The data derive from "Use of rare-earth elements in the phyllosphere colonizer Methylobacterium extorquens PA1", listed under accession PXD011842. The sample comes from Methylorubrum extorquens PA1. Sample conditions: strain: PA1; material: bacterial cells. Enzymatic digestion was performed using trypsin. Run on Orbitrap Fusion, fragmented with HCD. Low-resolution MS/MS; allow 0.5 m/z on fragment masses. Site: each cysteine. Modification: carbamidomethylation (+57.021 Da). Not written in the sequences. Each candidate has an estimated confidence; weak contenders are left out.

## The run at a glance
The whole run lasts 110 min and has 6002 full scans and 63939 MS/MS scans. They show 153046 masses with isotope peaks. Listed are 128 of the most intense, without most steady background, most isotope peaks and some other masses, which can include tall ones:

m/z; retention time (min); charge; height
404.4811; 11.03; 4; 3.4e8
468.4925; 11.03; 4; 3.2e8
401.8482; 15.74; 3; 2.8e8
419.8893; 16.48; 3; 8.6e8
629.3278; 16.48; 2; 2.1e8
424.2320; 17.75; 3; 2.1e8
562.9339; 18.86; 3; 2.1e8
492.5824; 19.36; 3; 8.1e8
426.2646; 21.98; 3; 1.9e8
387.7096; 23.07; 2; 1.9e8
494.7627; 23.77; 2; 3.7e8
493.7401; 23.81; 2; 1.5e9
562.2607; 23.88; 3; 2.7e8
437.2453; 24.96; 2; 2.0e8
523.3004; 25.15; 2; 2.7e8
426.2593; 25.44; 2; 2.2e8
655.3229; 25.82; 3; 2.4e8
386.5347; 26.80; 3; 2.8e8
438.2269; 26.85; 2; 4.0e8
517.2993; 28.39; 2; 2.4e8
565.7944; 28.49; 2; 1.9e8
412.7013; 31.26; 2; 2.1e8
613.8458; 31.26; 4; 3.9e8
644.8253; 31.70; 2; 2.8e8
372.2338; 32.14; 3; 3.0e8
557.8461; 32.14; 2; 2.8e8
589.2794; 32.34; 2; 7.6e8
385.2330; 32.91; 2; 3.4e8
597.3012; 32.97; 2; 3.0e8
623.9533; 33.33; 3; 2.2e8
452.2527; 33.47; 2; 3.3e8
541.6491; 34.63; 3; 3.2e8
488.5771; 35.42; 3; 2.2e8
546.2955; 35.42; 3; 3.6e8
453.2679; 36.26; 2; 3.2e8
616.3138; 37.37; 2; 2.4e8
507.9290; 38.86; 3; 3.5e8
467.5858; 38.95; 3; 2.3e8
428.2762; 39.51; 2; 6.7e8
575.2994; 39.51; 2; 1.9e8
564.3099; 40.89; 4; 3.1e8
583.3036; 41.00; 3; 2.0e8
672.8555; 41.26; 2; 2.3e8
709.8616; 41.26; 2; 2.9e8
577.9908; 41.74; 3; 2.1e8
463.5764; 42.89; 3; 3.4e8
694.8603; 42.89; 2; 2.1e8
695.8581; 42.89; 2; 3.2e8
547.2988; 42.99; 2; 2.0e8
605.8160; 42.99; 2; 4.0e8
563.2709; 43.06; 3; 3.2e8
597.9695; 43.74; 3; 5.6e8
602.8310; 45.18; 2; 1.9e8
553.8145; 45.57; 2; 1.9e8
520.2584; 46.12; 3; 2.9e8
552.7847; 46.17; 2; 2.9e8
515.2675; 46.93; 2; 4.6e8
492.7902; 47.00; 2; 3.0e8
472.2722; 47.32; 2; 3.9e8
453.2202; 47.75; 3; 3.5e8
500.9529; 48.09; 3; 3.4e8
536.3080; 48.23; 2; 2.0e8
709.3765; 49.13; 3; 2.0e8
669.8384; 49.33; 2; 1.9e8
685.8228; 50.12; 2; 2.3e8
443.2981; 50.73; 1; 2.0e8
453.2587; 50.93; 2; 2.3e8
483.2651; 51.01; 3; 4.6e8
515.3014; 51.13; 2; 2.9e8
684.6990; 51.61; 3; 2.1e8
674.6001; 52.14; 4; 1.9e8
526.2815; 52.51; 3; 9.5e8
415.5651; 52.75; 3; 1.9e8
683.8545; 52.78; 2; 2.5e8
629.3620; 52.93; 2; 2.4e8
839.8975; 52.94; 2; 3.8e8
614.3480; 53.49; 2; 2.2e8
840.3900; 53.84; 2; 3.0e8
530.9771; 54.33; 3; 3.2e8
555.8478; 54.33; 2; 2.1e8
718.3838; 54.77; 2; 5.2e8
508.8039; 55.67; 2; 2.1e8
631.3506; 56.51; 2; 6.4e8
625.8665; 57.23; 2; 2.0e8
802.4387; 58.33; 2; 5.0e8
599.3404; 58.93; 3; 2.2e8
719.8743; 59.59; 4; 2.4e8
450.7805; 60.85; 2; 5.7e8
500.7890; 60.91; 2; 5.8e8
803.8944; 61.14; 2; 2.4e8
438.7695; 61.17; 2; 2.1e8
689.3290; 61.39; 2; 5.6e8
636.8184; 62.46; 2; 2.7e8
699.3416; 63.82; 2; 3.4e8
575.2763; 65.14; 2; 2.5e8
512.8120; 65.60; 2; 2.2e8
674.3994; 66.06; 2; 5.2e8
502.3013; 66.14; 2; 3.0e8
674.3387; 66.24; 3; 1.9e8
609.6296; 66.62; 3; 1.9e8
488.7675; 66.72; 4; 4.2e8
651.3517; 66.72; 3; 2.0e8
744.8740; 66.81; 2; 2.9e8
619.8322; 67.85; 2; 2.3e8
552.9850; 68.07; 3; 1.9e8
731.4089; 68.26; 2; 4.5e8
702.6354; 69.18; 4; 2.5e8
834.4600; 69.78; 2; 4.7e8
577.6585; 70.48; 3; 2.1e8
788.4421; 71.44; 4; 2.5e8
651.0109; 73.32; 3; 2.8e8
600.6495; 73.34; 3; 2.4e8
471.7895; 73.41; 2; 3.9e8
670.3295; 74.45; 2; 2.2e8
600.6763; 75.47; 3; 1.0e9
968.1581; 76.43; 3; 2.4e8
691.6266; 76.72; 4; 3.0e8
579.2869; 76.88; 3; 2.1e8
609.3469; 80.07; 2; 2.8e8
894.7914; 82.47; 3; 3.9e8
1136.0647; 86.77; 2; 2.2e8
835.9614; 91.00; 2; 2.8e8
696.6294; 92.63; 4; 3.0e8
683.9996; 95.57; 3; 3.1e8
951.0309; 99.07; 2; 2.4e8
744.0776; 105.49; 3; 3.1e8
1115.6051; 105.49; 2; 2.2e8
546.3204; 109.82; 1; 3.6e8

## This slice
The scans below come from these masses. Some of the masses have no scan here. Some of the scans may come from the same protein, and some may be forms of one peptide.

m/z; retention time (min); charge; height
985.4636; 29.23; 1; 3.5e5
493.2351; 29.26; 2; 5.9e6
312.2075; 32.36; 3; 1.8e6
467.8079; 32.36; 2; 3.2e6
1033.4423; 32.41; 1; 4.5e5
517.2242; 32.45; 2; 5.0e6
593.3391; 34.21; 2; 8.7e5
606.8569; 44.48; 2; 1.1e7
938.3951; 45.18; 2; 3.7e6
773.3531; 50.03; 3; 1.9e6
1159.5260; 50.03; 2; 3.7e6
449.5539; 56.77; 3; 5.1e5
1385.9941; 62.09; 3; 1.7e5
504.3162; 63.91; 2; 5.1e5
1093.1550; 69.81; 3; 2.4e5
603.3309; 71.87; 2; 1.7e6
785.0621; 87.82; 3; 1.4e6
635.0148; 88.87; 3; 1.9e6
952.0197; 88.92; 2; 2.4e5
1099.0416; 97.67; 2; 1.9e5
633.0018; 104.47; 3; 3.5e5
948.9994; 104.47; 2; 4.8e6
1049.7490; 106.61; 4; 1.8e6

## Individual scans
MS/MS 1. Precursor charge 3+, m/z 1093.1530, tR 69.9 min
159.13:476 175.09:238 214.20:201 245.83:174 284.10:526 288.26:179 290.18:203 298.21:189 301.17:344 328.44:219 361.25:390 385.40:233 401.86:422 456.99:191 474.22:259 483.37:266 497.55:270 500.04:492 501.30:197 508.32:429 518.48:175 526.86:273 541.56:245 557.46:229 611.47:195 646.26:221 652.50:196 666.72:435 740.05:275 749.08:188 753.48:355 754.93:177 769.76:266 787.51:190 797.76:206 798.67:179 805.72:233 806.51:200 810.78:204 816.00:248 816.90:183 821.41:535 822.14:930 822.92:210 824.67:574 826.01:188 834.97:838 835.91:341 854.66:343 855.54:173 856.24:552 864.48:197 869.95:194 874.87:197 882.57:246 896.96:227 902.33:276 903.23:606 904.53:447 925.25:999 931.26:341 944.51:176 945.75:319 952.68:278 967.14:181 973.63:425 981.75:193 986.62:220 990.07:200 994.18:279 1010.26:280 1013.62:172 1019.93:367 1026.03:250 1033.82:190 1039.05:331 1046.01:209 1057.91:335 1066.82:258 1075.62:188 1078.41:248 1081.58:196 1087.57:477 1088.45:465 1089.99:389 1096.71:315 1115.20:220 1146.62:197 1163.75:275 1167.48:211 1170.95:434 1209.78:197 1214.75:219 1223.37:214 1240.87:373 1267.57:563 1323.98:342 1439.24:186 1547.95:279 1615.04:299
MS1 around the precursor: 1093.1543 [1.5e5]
Matched peaks:
* 175.09 = y1 +R
* 290.18 = y2 +D
* 361.25 = y3 +A
* 508.32 = y4 +F
* 753.48 = y7 +SGT
* 925.25 = y9 +GD
* 1066.82 = y19 2+
* 1167.48 = y21 2+ +SD
* 1323.98 = y24 2+ +LAQ
* 301.17 = b2 +WN
* 501.30 = b4 +TV
* 944.51 = b8
* 1146.62 = b10 +SD
* 882.57 = b15 2+
* 1019.93 = b17 2+ +CN
* 1115.20 = y20-H2O 2+
* 483.37 = b4-H2O
* 1013.62 = b9-H2O
* 1046.01 = b18-H2O 2+
* 1087.57 = prec-H2O 3+
* 159.13 = Imm-W
Putative peptide: WNTVMLAQSDQKYVVCNADEGDSGTFADR (confidence 99%)

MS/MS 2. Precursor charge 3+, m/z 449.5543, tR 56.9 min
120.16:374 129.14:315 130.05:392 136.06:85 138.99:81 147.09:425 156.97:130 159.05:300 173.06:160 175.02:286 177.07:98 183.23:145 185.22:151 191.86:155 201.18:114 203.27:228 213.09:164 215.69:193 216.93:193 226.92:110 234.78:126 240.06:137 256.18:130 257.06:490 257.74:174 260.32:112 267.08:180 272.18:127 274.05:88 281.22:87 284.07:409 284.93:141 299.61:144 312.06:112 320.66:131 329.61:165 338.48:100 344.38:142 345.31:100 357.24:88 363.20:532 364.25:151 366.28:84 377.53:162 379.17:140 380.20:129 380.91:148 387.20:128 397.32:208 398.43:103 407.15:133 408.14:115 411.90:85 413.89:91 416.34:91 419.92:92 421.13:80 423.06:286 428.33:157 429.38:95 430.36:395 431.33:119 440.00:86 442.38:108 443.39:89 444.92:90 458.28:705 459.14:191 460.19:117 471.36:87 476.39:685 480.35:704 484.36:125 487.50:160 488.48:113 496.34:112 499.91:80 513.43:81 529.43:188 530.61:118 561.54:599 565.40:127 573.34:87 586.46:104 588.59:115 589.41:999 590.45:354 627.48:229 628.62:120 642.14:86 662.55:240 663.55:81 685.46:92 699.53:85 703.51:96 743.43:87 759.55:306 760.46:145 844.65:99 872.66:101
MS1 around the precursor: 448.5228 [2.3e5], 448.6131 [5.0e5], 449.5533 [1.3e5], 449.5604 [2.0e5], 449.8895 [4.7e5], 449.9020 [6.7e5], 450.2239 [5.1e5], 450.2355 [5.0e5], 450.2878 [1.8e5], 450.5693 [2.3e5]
Matched peaks: nothing assigned
Putative peptide: no reliable match

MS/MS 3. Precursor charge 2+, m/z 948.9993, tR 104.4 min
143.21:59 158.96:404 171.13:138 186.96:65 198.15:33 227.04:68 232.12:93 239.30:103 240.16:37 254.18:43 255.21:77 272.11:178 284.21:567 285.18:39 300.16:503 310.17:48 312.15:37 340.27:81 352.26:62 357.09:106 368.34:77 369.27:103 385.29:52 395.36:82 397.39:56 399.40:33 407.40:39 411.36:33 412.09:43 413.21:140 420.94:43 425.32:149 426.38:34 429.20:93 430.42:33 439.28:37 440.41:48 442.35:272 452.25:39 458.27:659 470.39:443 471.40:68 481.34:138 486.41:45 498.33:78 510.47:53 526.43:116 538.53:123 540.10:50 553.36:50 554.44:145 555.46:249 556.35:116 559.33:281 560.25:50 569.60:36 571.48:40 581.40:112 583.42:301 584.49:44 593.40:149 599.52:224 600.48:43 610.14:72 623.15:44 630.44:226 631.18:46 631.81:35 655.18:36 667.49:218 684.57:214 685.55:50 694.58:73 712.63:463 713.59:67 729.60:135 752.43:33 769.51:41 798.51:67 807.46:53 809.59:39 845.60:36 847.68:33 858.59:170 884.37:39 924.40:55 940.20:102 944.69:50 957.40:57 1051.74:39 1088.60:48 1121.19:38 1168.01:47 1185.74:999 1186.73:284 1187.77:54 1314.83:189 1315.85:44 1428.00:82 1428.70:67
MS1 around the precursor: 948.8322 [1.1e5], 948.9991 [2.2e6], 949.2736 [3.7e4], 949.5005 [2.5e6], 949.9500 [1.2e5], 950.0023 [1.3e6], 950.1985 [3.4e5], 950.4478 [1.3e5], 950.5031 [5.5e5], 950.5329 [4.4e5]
Matched peaks:
* 232.12 = y2 +GR
* 458.27 = y4 +PE
* 559.33 = y5 +T
* 630.44 = y6 +A
* 729.60 = y7 +V
* 858.59 = y8 +E
* 1088.60 = y10 +MV
* 1185.74 = y11 +P
* 593.40 = y11 2+
* 1314.83 = y12 +E
* 1428.00 = y13 +L
* 171.13 = b2 +GL
* 284.21 = b3 +L
* 470.39 = b4 +W
* 583.42 = b5 +L
* 712.63 = b6 +E
* 809.59 = b7 +P
* 440.41 = y4-H2O
* 452.25 = b4-H2O
* 694.58 = b6-H2O
* 143.21 = a2
* 442.35 = a4
* 555.46 = a5
* 684.57 = a6
* 940.20 = prec-H2O 2+
* 158.96 = Imm-W
* 471.40 = b4 iso1
* 560.25 = y5 iso1
* 584.49 = b5 iso1
* 713.59 = b6 iso1
* 1186.73 = y11 iso1
* 1315.85 = y12 iso1
Putative peptide: GLLWLEPMVEVATPEGR (confidence 99%)

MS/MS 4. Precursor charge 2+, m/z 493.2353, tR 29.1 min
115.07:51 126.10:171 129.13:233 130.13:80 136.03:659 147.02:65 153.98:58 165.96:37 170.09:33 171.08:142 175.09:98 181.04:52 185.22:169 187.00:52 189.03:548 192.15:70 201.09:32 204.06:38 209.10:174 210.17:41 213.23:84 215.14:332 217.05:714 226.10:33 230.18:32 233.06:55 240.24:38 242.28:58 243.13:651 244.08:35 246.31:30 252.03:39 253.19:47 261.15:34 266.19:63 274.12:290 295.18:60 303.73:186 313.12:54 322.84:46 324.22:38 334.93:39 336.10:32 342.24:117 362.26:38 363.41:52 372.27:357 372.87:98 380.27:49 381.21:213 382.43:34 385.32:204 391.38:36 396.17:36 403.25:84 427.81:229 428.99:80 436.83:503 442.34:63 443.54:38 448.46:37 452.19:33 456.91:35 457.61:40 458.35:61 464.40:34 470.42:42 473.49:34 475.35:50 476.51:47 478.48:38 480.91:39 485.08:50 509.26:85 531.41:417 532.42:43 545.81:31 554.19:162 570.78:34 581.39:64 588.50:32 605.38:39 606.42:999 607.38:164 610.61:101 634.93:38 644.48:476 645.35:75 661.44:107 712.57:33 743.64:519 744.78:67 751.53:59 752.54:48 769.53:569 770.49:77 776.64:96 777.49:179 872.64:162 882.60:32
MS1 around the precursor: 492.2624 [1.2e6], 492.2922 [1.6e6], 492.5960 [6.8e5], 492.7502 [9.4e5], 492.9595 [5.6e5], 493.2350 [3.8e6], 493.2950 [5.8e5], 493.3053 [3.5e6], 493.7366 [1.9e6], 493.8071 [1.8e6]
Matched peaks:
* 147.02 = y1 +K
* 381.21 = y3 +SF
* 509.26 = y4 +Q
* 606.42 = y5 +P
* 303.73 = y5 2+
* 769.53 = y6 +Y
* 385.32 = y6 2+
* 217.05 = b2 +SE
* 380.27 = b3 +Y
* 605.38 = b5 +PQ
* 129.13 = y1-H2O
* 362.26 = b3-H2O
* 189.03 = a2
* 136.03 = Imm-Y
* 607.38 = y5 iso1
* 770.49 = y6 iso1
Putative peptide: SEYPQSFK (confidence 95%)

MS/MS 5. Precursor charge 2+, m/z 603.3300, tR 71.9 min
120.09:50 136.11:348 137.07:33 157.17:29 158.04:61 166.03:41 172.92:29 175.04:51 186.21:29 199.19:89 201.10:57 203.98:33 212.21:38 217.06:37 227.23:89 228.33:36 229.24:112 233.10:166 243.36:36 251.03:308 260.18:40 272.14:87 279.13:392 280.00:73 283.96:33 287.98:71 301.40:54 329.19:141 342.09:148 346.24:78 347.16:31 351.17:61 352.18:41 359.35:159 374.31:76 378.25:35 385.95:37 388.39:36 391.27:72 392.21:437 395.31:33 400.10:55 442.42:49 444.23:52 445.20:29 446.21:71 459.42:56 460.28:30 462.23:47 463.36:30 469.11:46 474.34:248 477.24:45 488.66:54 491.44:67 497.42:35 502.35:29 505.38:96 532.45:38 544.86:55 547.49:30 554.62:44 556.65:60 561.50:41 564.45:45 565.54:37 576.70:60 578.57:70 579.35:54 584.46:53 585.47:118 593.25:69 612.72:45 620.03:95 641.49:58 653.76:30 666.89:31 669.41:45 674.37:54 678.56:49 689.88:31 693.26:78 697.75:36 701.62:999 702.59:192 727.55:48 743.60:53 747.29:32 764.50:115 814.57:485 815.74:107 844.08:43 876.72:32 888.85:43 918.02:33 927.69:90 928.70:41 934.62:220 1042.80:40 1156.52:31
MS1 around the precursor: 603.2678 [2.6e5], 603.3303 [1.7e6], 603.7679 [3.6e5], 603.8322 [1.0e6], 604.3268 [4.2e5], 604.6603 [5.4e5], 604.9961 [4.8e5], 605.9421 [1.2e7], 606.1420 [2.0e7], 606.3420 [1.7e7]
Matched peaks:
* 359.35 = y3 +ALR
* 474.34 = y4 +D
* 701.62 = y6 +VQ
* 814.57 = y7 +L
* 927.69 = y8 +L
* 279.13 = b2 +YD
* 392.21 = b3 +L
* 505.38 = b4 +L
* 157.17 = y1-H2O
* 584.46 = y5-H2O
* 585.47 = y5-NH3
* 374.31 = b3-H2O
* 251.03 = a2
* 702.59 = y6 iso1
* 815.74 = y7 iso1
* 928.70 = y8 iso1
Putative peptide: YDLLVQDALR (confidence 99%)

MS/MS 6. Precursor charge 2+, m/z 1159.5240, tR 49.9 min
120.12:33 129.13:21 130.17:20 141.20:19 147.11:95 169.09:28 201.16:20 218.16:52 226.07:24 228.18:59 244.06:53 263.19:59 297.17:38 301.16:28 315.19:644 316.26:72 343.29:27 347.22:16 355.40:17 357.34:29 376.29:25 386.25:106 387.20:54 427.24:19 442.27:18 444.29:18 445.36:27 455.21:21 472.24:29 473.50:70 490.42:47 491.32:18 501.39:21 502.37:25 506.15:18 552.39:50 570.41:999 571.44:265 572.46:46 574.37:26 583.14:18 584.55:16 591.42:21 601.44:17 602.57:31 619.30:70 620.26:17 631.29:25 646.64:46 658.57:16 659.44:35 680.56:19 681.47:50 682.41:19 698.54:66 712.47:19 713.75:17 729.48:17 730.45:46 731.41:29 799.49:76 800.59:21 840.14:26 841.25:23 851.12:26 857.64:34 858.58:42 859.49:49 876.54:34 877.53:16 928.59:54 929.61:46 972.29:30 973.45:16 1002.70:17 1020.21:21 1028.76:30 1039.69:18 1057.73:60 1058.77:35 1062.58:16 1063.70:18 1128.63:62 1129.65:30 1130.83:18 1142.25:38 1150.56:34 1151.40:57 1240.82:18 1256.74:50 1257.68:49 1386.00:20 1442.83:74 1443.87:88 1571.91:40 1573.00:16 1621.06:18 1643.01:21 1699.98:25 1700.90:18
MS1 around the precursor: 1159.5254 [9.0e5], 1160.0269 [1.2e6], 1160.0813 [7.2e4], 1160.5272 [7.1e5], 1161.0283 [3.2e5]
Matched peaks:
* 147.11 = y1 +K
* 218.16 = y2 +A
* 315.19 = y3 +P
* 386.25 = y4 +A
* 473.50 = y5 +S
* 570.41 = y6 +P
* 698.54 = y7 +Q
* 799.49 = y8 +T
* 928.59 = y9 +E
* 1057.73 = y10 +E
* 1128.63 = y11 +A
* 1256.74 = y12 +Q
* 1442.83 = y14 +GE
* 1571.91 = y15 +E
* 1643.01 = y16 +A
* 1699.98 = y17 +G
* 1028.76 = y20 2+ +LNE
* 263.19 = b2 +FD
* 376.29 = b3 +L
* 490.42 = b4 +N
* 619.30 = b5 +E
* 876.54 = b8 +GAE
* 129.13 = y1-H2O
* 201.16 = y2-NH3
* 552.39 = y6-H2O
* 681.47 = y7-NH3
* 472.24 = b4-H2O
* 659.44 = b6-NH3
* 730.45 = b7-NH3
* 858.58 = b8-H2O
* 859.49 = b8-NH3
* 591.42 = a5
* 1150.56 = prec-H2O 2+
* 491.32 = b4 iso1
* 571.44 = y6 iso1
* 620.26 = b5 iso1
* 682.41 = y7-NH3 iso1
* 800.59 = y8 iso1
* 877.53 = b8 iso1
* 1058.77 = y10 iso1
* 1129.65 = y11 iso1
* 1257.68 = y12 iso1
* 1573.00 = y15 iso1
* 1700.90 = y17 iso1
Putative peptide: FDLNEGAEGEQAEETQPSAPAK (confidence 99%)

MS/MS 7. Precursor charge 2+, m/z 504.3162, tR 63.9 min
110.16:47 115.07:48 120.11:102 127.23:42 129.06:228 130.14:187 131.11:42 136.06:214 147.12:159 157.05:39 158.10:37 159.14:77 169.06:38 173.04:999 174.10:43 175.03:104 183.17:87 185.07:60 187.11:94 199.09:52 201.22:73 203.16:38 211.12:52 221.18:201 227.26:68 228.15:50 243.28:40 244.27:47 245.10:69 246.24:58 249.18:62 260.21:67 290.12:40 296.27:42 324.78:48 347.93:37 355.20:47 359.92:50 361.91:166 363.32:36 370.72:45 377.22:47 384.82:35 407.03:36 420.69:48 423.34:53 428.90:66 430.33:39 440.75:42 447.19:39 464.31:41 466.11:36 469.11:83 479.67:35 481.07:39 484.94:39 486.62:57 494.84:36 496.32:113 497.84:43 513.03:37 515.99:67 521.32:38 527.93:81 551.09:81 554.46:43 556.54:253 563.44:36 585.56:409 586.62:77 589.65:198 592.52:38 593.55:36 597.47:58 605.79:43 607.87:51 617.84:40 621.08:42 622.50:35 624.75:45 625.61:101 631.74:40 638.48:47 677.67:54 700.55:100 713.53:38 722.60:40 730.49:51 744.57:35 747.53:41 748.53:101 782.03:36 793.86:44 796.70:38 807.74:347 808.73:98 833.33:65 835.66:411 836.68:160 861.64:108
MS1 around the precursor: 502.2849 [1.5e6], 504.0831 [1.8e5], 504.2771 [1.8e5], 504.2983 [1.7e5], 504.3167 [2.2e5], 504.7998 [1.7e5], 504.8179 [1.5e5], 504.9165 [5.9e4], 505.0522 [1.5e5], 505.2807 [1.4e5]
Matched peaks:
* 147.12 = y1 +K
* 469.11 = y8 2+
* 861.64 = b8
* 129.06 = y1-H2O
* 183.17 = b2-NH3
* 744.57 = b7-H2O
* 136.06 = Imm-Y
Putative peptide: AKKITGYVK (confidence 40%); else LLRLEPIPG (confidence 5%); else something unlisted (confidence 55%)

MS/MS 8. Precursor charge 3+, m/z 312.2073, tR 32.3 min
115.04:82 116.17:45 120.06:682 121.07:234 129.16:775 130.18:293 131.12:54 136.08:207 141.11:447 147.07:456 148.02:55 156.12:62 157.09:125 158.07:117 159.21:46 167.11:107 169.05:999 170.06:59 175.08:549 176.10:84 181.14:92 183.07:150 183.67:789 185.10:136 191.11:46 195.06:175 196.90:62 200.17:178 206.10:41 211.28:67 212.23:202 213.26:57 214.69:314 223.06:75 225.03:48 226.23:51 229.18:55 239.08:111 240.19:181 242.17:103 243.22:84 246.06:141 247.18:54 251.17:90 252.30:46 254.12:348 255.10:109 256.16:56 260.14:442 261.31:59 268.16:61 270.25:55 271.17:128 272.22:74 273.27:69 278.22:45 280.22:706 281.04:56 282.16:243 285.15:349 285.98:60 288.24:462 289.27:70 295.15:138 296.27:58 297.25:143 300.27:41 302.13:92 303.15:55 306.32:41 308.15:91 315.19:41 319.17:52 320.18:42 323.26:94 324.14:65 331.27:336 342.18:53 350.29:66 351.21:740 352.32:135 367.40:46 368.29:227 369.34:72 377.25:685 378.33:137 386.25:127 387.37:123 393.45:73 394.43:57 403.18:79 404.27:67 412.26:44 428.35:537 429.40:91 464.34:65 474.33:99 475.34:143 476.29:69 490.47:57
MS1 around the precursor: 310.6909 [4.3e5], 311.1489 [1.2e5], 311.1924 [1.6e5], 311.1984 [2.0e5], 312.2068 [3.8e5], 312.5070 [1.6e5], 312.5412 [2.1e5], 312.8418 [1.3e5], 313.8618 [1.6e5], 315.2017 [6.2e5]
Matched peaks:
* 147.07 = y1 +K
* 260.14 = y2 +L
* 331.27 = y3 +A
* 428.35 = y4 +P
* 214.69 = y4 2+
* 271.17 = y5 2+ +I
* 368.29 = y7 2+ +PP
* 200.17 = b2 +AK
* 297.25 = b3 +P
* 254.12 = b5 2+ +PI
* 129.16 = y1-H2O
* 242.17 = y2-H2O
* 429.40 = y4 iso1
Putative peptide: AKPPIPALK (confidence 99%)

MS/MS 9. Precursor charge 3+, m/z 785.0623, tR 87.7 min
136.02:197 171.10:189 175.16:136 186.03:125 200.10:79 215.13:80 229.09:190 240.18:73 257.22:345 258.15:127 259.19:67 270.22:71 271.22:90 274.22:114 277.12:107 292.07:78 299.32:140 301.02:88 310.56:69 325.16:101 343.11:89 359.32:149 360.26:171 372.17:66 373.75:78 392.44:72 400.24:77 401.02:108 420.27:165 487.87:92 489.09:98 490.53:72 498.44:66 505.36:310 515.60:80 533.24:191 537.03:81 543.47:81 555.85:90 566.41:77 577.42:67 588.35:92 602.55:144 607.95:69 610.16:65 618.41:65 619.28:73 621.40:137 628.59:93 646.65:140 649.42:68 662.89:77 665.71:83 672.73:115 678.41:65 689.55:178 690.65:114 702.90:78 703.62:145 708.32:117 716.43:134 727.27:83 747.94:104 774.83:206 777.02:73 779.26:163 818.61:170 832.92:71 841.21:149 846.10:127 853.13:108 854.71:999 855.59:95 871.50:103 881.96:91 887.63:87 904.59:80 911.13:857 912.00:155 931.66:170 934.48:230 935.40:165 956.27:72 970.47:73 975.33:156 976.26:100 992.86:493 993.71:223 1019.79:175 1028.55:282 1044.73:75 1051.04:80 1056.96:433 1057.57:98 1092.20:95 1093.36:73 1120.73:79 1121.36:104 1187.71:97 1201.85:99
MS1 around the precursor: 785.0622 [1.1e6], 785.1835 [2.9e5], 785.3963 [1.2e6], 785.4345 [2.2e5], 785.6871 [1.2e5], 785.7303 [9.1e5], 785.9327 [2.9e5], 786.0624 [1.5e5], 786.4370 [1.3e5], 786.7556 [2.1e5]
Matched peaks:
* 175.16 = y1 +R
* 360.26 = y3 +GK
* 602.55 = y5 +LE
* 689.55 = y6 +S
* 818.61 = y7 +E
* 931.66 = y8 +L
* 1044.73 = y9 +L
* 566.41 = y10 2+ +S
* 774.83 = y14 2+
* 854.71 = y15 2+ +C
* 911.13 = y16 2+ +I
* 992.86 = y17 2+ +Y
* 1056.96 = y19 2+ +GA
* 1092.20 = y20 2+ +A
* 1120.73 = y21 2+ +G
* 171.10 = b2 +LG
* 299.32 = b4 +AG
* 533.24 = b6 +AY
* 832.92 = b16 2+
* 702.90 = b14-H2O 2+
* 505.36 = a6
* 646.65 = b7 or b13-H2O 2+
* 779.26 = prec-H2O 3+
* 136.02 = Imm-Y
Putative peptide: LGAGAYICGEETSLLESLEGKR (confidence 99%)

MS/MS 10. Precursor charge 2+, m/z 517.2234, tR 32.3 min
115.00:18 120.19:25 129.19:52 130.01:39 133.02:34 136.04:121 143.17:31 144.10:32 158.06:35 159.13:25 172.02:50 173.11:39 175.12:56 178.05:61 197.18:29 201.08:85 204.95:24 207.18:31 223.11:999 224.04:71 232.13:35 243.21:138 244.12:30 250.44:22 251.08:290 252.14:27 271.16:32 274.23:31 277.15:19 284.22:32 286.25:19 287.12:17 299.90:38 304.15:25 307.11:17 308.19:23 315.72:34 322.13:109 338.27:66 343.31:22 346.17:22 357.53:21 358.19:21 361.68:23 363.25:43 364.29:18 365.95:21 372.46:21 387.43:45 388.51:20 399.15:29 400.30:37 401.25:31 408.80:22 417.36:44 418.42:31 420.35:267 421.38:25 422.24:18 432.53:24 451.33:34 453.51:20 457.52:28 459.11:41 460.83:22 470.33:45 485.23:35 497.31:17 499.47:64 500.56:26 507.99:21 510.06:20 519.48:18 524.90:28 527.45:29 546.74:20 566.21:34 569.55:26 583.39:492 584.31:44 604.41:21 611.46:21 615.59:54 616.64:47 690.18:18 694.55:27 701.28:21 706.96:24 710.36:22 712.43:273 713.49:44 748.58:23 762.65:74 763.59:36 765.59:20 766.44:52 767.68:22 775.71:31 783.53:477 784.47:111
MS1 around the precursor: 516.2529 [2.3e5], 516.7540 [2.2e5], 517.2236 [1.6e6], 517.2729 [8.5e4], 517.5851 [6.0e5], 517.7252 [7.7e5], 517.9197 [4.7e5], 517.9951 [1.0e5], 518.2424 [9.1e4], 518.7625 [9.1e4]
Matched peaks:
* 363.25 = y3 +MGR
* 420.35 = y4 +G
* 583.39 = y5 +Y
* 712.43 = y6 +E
* 783.53 = y7 +A
* 251.08 = b2 +SY
* 322.13 = b3 +A
* 451.33 = b4 +E
* 304.15 = b3-H2O
* 223.11 = a2
* 136.04 = Imm-Y
* 421.38 = y4 iso1
* 584.31 = y5 iso1
* 713.49 = y6 iso1
Putative peptide: SYAEYGMGR (confidence 99%)

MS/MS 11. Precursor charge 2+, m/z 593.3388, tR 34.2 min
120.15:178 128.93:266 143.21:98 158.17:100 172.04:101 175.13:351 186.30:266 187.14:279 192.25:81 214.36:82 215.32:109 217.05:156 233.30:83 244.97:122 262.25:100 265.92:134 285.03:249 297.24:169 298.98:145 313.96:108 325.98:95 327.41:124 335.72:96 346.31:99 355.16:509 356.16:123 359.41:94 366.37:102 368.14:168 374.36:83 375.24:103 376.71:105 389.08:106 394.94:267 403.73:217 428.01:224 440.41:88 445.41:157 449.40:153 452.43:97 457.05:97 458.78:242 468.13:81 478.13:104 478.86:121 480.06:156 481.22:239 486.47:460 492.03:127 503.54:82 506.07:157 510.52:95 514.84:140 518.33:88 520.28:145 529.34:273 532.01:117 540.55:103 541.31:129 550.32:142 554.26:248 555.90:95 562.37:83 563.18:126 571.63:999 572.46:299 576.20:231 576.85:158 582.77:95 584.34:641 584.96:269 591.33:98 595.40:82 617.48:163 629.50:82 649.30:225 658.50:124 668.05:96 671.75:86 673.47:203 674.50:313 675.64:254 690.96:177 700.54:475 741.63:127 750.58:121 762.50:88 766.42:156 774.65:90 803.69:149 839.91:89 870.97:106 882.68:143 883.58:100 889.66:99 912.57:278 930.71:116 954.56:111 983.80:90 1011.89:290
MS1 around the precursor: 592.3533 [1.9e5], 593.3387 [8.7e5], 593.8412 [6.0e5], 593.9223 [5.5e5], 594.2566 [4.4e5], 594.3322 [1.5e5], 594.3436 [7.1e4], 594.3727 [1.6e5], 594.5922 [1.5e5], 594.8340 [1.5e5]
Matched peaks:
* 175.13 = y1 +R
* 445.41 = y4 +NGV
* 629.50 = y6 +IA
* 700.54 = y7 +A
* 215.32 = b2 +TL
* 486.47 = b4 +RD
* 741.63 = b7 +AIA
* 912.57 = b9 +NG
* 187.14 = a2
* 584.34 = prec-H2O 2+
Putative peptide: TLRDAIANGVR (confidence 99%)

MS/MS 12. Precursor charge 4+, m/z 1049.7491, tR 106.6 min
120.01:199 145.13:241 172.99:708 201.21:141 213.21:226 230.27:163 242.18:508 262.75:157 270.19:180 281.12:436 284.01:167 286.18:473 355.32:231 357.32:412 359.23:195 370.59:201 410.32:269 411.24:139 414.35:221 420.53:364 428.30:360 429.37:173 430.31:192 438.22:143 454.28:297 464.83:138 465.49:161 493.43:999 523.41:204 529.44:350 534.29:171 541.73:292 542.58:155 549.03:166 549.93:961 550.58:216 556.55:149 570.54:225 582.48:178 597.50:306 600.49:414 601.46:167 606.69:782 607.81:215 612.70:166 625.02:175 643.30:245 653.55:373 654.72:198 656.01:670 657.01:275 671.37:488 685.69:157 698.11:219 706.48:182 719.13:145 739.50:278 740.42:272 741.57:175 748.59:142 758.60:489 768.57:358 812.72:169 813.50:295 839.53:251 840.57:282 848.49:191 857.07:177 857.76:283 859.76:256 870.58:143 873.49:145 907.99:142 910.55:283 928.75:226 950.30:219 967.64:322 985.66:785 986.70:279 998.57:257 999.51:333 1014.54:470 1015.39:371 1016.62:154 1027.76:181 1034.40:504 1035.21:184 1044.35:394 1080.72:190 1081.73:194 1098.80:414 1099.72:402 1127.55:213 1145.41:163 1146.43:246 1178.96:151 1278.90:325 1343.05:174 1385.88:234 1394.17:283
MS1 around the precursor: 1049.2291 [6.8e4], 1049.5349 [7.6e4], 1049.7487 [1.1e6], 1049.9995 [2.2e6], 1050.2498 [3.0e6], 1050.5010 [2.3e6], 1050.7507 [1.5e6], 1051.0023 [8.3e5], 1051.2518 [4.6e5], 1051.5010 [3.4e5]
Matched peaks: nothing assigned
Putative peptide: no confident match

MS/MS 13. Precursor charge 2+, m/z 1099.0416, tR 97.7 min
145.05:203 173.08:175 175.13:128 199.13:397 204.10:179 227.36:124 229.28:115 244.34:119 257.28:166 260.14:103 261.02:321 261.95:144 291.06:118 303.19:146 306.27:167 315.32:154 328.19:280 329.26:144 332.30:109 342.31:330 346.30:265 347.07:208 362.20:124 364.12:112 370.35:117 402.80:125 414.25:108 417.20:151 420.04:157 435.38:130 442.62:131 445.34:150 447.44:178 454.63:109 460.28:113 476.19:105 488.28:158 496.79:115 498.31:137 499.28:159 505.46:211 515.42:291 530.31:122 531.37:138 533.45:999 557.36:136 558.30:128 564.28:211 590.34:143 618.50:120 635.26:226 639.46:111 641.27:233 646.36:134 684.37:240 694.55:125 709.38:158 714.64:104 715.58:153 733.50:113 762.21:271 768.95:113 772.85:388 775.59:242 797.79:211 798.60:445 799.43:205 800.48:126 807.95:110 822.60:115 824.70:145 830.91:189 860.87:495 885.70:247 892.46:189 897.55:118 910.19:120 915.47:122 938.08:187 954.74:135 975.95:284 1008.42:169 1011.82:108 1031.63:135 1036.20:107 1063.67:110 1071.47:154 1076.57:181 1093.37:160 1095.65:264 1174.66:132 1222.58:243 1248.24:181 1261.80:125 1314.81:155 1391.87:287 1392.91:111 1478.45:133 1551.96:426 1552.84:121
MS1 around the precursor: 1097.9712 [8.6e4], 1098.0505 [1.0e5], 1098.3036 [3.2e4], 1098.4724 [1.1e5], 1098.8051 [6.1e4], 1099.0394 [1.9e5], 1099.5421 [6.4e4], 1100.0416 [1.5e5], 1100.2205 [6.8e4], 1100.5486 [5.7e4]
Matched peaks:
* 775.59 = y7
* 1391.87 = y13
* 1551.96 = y14 +C
* 370.35 = b5
* 646.36 = b7 +YI
* 315.32 = y3-H2O
* 342.31 = a5
* 505.46 = a6
* 618.50 = a7
* 515.42 = b6-H2O or y5-H2O
* 533.45 = y5 or b6
* 1392.91 = y13 iso1
* 1552.84 = y14 iso1
Putative peptide: LGAGAYICGEETSLLESLEGK (confidence 90%)

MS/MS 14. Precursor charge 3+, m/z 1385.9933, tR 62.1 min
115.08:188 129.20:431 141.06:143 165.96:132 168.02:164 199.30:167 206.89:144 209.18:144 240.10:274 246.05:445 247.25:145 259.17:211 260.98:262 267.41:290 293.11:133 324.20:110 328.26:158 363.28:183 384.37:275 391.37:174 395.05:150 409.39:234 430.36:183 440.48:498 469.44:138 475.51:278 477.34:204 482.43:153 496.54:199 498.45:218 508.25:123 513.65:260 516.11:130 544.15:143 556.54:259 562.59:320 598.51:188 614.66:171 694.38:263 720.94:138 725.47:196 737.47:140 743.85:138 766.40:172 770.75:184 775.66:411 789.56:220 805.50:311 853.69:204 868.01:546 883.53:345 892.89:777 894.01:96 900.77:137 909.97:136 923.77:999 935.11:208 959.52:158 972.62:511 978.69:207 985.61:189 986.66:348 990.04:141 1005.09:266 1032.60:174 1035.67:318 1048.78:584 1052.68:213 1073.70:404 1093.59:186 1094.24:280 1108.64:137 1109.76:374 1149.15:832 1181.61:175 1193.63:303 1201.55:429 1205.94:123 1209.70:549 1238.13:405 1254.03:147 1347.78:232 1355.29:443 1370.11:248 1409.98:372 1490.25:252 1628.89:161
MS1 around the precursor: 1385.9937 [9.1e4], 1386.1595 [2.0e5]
Matched peaks: nothing assigned
Putative peptide: unidentified

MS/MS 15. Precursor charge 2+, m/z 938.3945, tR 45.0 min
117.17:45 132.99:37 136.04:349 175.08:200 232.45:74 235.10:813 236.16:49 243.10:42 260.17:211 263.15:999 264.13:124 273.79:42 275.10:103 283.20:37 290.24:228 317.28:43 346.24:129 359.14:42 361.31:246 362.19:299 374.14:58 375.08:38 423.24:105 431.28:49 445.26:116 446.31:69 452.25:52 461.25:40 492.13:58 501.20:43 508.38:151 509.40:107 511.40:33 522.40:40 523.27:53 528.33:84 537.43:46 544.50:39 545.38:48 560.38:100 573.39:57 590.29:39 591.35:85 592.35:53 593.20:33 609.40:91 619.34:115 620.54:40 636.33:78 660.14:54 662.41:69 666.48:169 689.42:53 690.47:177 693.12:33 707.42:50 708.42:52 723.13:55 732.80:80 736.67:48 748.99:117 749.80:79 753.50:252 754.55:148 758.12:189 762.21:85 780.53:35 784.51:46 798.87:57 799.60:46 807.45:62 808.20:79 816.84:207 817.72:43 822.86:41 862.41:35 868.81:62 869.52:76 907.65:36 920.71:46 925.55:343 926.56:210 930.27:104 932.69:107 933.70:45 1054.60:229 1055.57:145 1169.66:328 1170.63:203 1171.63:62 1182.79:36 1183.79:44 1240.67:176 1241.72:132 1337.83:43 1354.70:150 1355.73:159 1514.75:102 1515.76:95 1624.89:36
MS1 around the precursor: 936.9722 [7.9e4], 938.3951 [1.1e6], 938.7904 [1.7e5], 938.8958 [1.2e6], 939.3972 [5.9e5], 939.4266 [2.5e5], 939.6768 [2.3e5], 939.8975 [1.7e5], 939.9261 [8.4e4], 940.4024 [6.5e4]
Against scan 1, the neutral mass is about 1401.66 Da lighter. Shared peaks include that scan's y2, y3, y4, y7 and y9.
Matched peaks:
* 290.24 = y2 +DR
* 361.31 = y3 +A
* 508.38 = y4 +F
* 609.40 = y5 +T
* 666.48 = y6 +G
* 753.50 = y7 +S
* 925.55 = y9 +GD
* 1054.60 = y10 +E
* 1169.66 = y11 +D
* 1240.67 = y12 +A
* 1354.70 = y13 +N
* 1514.75 = y14 +C
* 758.12 = y14 2+
* 807.45 = y15 2+ +V
* 263.15 = b2 +YV
* 362.19 = b3 +V
* 522.40 = b4 +C
* 636.33 = b5 +N
* 707.42 = b6 +A
* 1515.76 = b14
* 591.35 = y5-H2O
* 748.99 = y14-H2O 2+
* 619.34 = b5-NH3
* 689.42 = b6-H2O
* 690.47 = b6-NH3
* 235.10 = a2
* 620.54 = b5-NH3 iso1
* 754.55 = y7 iso1
* 926.56 = y9 iso1
* 1055.57 = y10 iso1
* 1170.63 = y11 iso1
* 1241.72 = y12 iso1
* 1355.73 = y13 iso1
Putative peptide: YVVCNADEGDSGTFADR (confidence 99%)

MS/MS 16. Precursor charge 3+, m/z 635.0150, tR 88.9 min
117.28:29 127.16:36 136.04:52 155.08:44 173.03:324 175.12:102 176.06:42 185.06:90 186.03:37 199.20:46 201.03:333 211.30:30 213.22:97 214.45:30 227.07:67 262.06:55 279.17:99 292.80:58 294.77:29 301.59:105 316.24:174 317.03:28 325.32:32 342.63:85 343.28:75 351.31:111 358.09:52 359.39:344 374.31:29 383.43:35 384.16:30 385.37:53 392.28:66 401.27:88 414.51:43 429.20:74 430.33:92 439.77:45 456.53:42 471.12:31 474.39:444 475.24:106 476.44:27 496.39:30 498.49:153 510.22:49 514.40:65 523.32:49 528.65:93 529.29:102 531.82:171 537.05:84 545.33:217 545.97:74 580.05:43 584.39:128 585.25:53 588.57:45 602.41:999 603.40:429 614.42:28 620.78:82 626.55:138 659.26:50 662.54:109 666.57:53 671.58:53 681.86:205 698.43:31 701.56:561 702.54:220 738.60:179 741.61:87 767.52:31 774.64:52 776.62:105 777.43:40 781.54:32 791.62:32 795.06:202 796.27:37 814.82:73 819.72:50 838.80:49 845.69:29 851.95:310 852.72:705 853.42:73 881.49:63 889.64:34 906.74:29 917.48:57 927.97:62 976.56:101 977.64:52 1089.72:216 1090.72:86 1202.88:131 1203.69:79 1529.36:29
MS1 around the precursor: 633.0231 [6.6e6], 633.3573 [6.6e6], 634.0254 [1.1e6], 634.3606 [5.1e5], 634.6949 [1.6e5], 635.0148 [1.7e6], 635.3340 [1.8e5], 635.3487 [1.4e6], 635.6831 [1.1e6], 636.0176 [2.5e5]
Compared with scan 5, the neutral mass is about 697.38 Da heavier. Recurring here: scan 5's y3, y4 and y6. Moved by the same mass: that scan's b2 to 976.56 (b8 here), b3 to 1089.72 (b9 here), b4 to 1202.88 (b10 here).
Matched peaks:
* 175.12 = y1 +R
* 359.39 = y3 +AL
* 474.39 = y4 +D
* 602.41 = y5 +Q
* 701.56 = y6 +V
* 351.31 = y6 2+
* 681.86 = y11 2+
* 851.95 = y14 2+ +DLI
* 201.03 = b2 +AE
* 316.24 = b3 +D
* 698.43 = b6 +LIR
* 976.56 = b8 +YD
* 1089.72 = b9 +L
* 545.33 = b9 2+
* 1202.88 = b10 +L
* 584.39 = y5-H2O
* 401.27 = a4
* 514.40 = a5
* 475.24 = y4 iso1
* 585.25 = y5-H2O iso1
* 603.40 = y5 iso1
* 702.54 = y6 iso1
* 977.64 = b8 iso1
* 1090.72 = b9 iso1
* 1203.69 = b10 iso1
Putative peptide: AEDLIRYDLLVQDALR (confidence 99%)

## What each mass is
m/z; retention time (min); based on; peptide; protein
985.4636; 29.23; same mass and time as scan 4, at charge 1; SEYPQSFK; Formate dehydrogenase (A0AAX3WHX1)
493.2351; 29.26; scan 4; SEYPQSFK; Formate dehydrogenase (A0AAX3WHX1)
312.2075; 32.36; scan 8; AKPPIPALK; Formate dehydrogenase (A0AAX3WHX1)
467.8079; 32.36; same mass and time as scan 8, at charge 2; AKPPIPALK; Formate dehydrogenase (A0AAX3WHX1)
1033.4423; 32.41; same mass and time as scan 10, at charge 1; SYAEYGMGR; Formate dehydrogenase (A0AAX3WHX1)
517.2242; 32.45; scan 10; SYAEYGMGR; Formate dehydrogenase (A0AAX3WHX1)
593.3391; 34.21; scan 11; TLRDAIANGVR; Formate dehydrogenase (A0AAX3WHX1)
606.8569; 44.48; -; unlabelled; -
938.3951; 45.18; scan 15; YVVCNADEGDSGTFADR; Formate dehydrogenase (A0AAX3WHX1)
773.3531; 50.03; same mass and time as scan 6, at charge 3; FDLNEGAEGEQAEETQPSAPAK; Stringent starvation protein B (A0AAX3W985)
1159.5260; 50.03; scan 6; FDLNEGAEGEQAEETQPSAPAK; Stringent starvation protein B (A0AAX3W985)
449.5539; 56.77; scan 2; unlabelled; -
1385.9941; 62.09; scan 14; unlabelled; -
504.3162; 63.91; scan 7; AKKITGYVK (only a guess); -
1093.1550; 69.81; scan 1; WNTVMLAQSDQKYVVCNADEGDSGTFADR; Formate dehydrogenase (A0AAX3WHX1)
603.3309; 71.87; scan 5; YDLLVQDALR; Stringent starvation protein B (A0AAX3W985)
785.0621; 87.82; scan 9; LGAGAYICGEETSLLESLEGKR; Formate dehydrogenase (A0AAX3WHX1)
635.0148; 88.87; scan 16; AEDLIRYDLLVQDALR; Stringent starvation protein B (A0AAX3W985)
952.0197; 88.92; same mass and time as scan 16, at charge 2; AEDLIRYDLLVQDALR; Stringent starvation protein B (A0AAX3W985)
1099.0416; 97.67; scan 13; LGAGAYICGEETSLLESLEGK; Formate dehydrogenase (A0AAX3WHX1)
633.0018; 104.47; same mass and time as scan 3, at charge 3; GLLWLEPMVEVATPEGR; Formate dehydrogenase (A0AAX3WHX1)
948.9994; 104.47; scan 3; GLLWLEPMVEVATPEGR; Formate dehydrogenase (A0AAX3WHX1)
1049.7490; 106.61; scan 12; unlabelled; -

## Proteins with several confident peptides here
- Scans 1, 3, 4, 8, 9, 10, 11, 13 and 15: 9 peptides of Formate dehydrogenase (KEC54_25360, A0AAX3WHX1, Methylorubrum extorquens). These scans cover residues 45-61, 164-192, 224-242, 263-284, 289-297 and 325-333 of its 519 residues.
- Scans 5, 6 and 16: 3 peptides of Stringent starvation protein B (KEC54_15005, A0AAX3W985, Methylorubrum extorquens). These scans cover residues 2-17 and 115-136 of its 217 residues.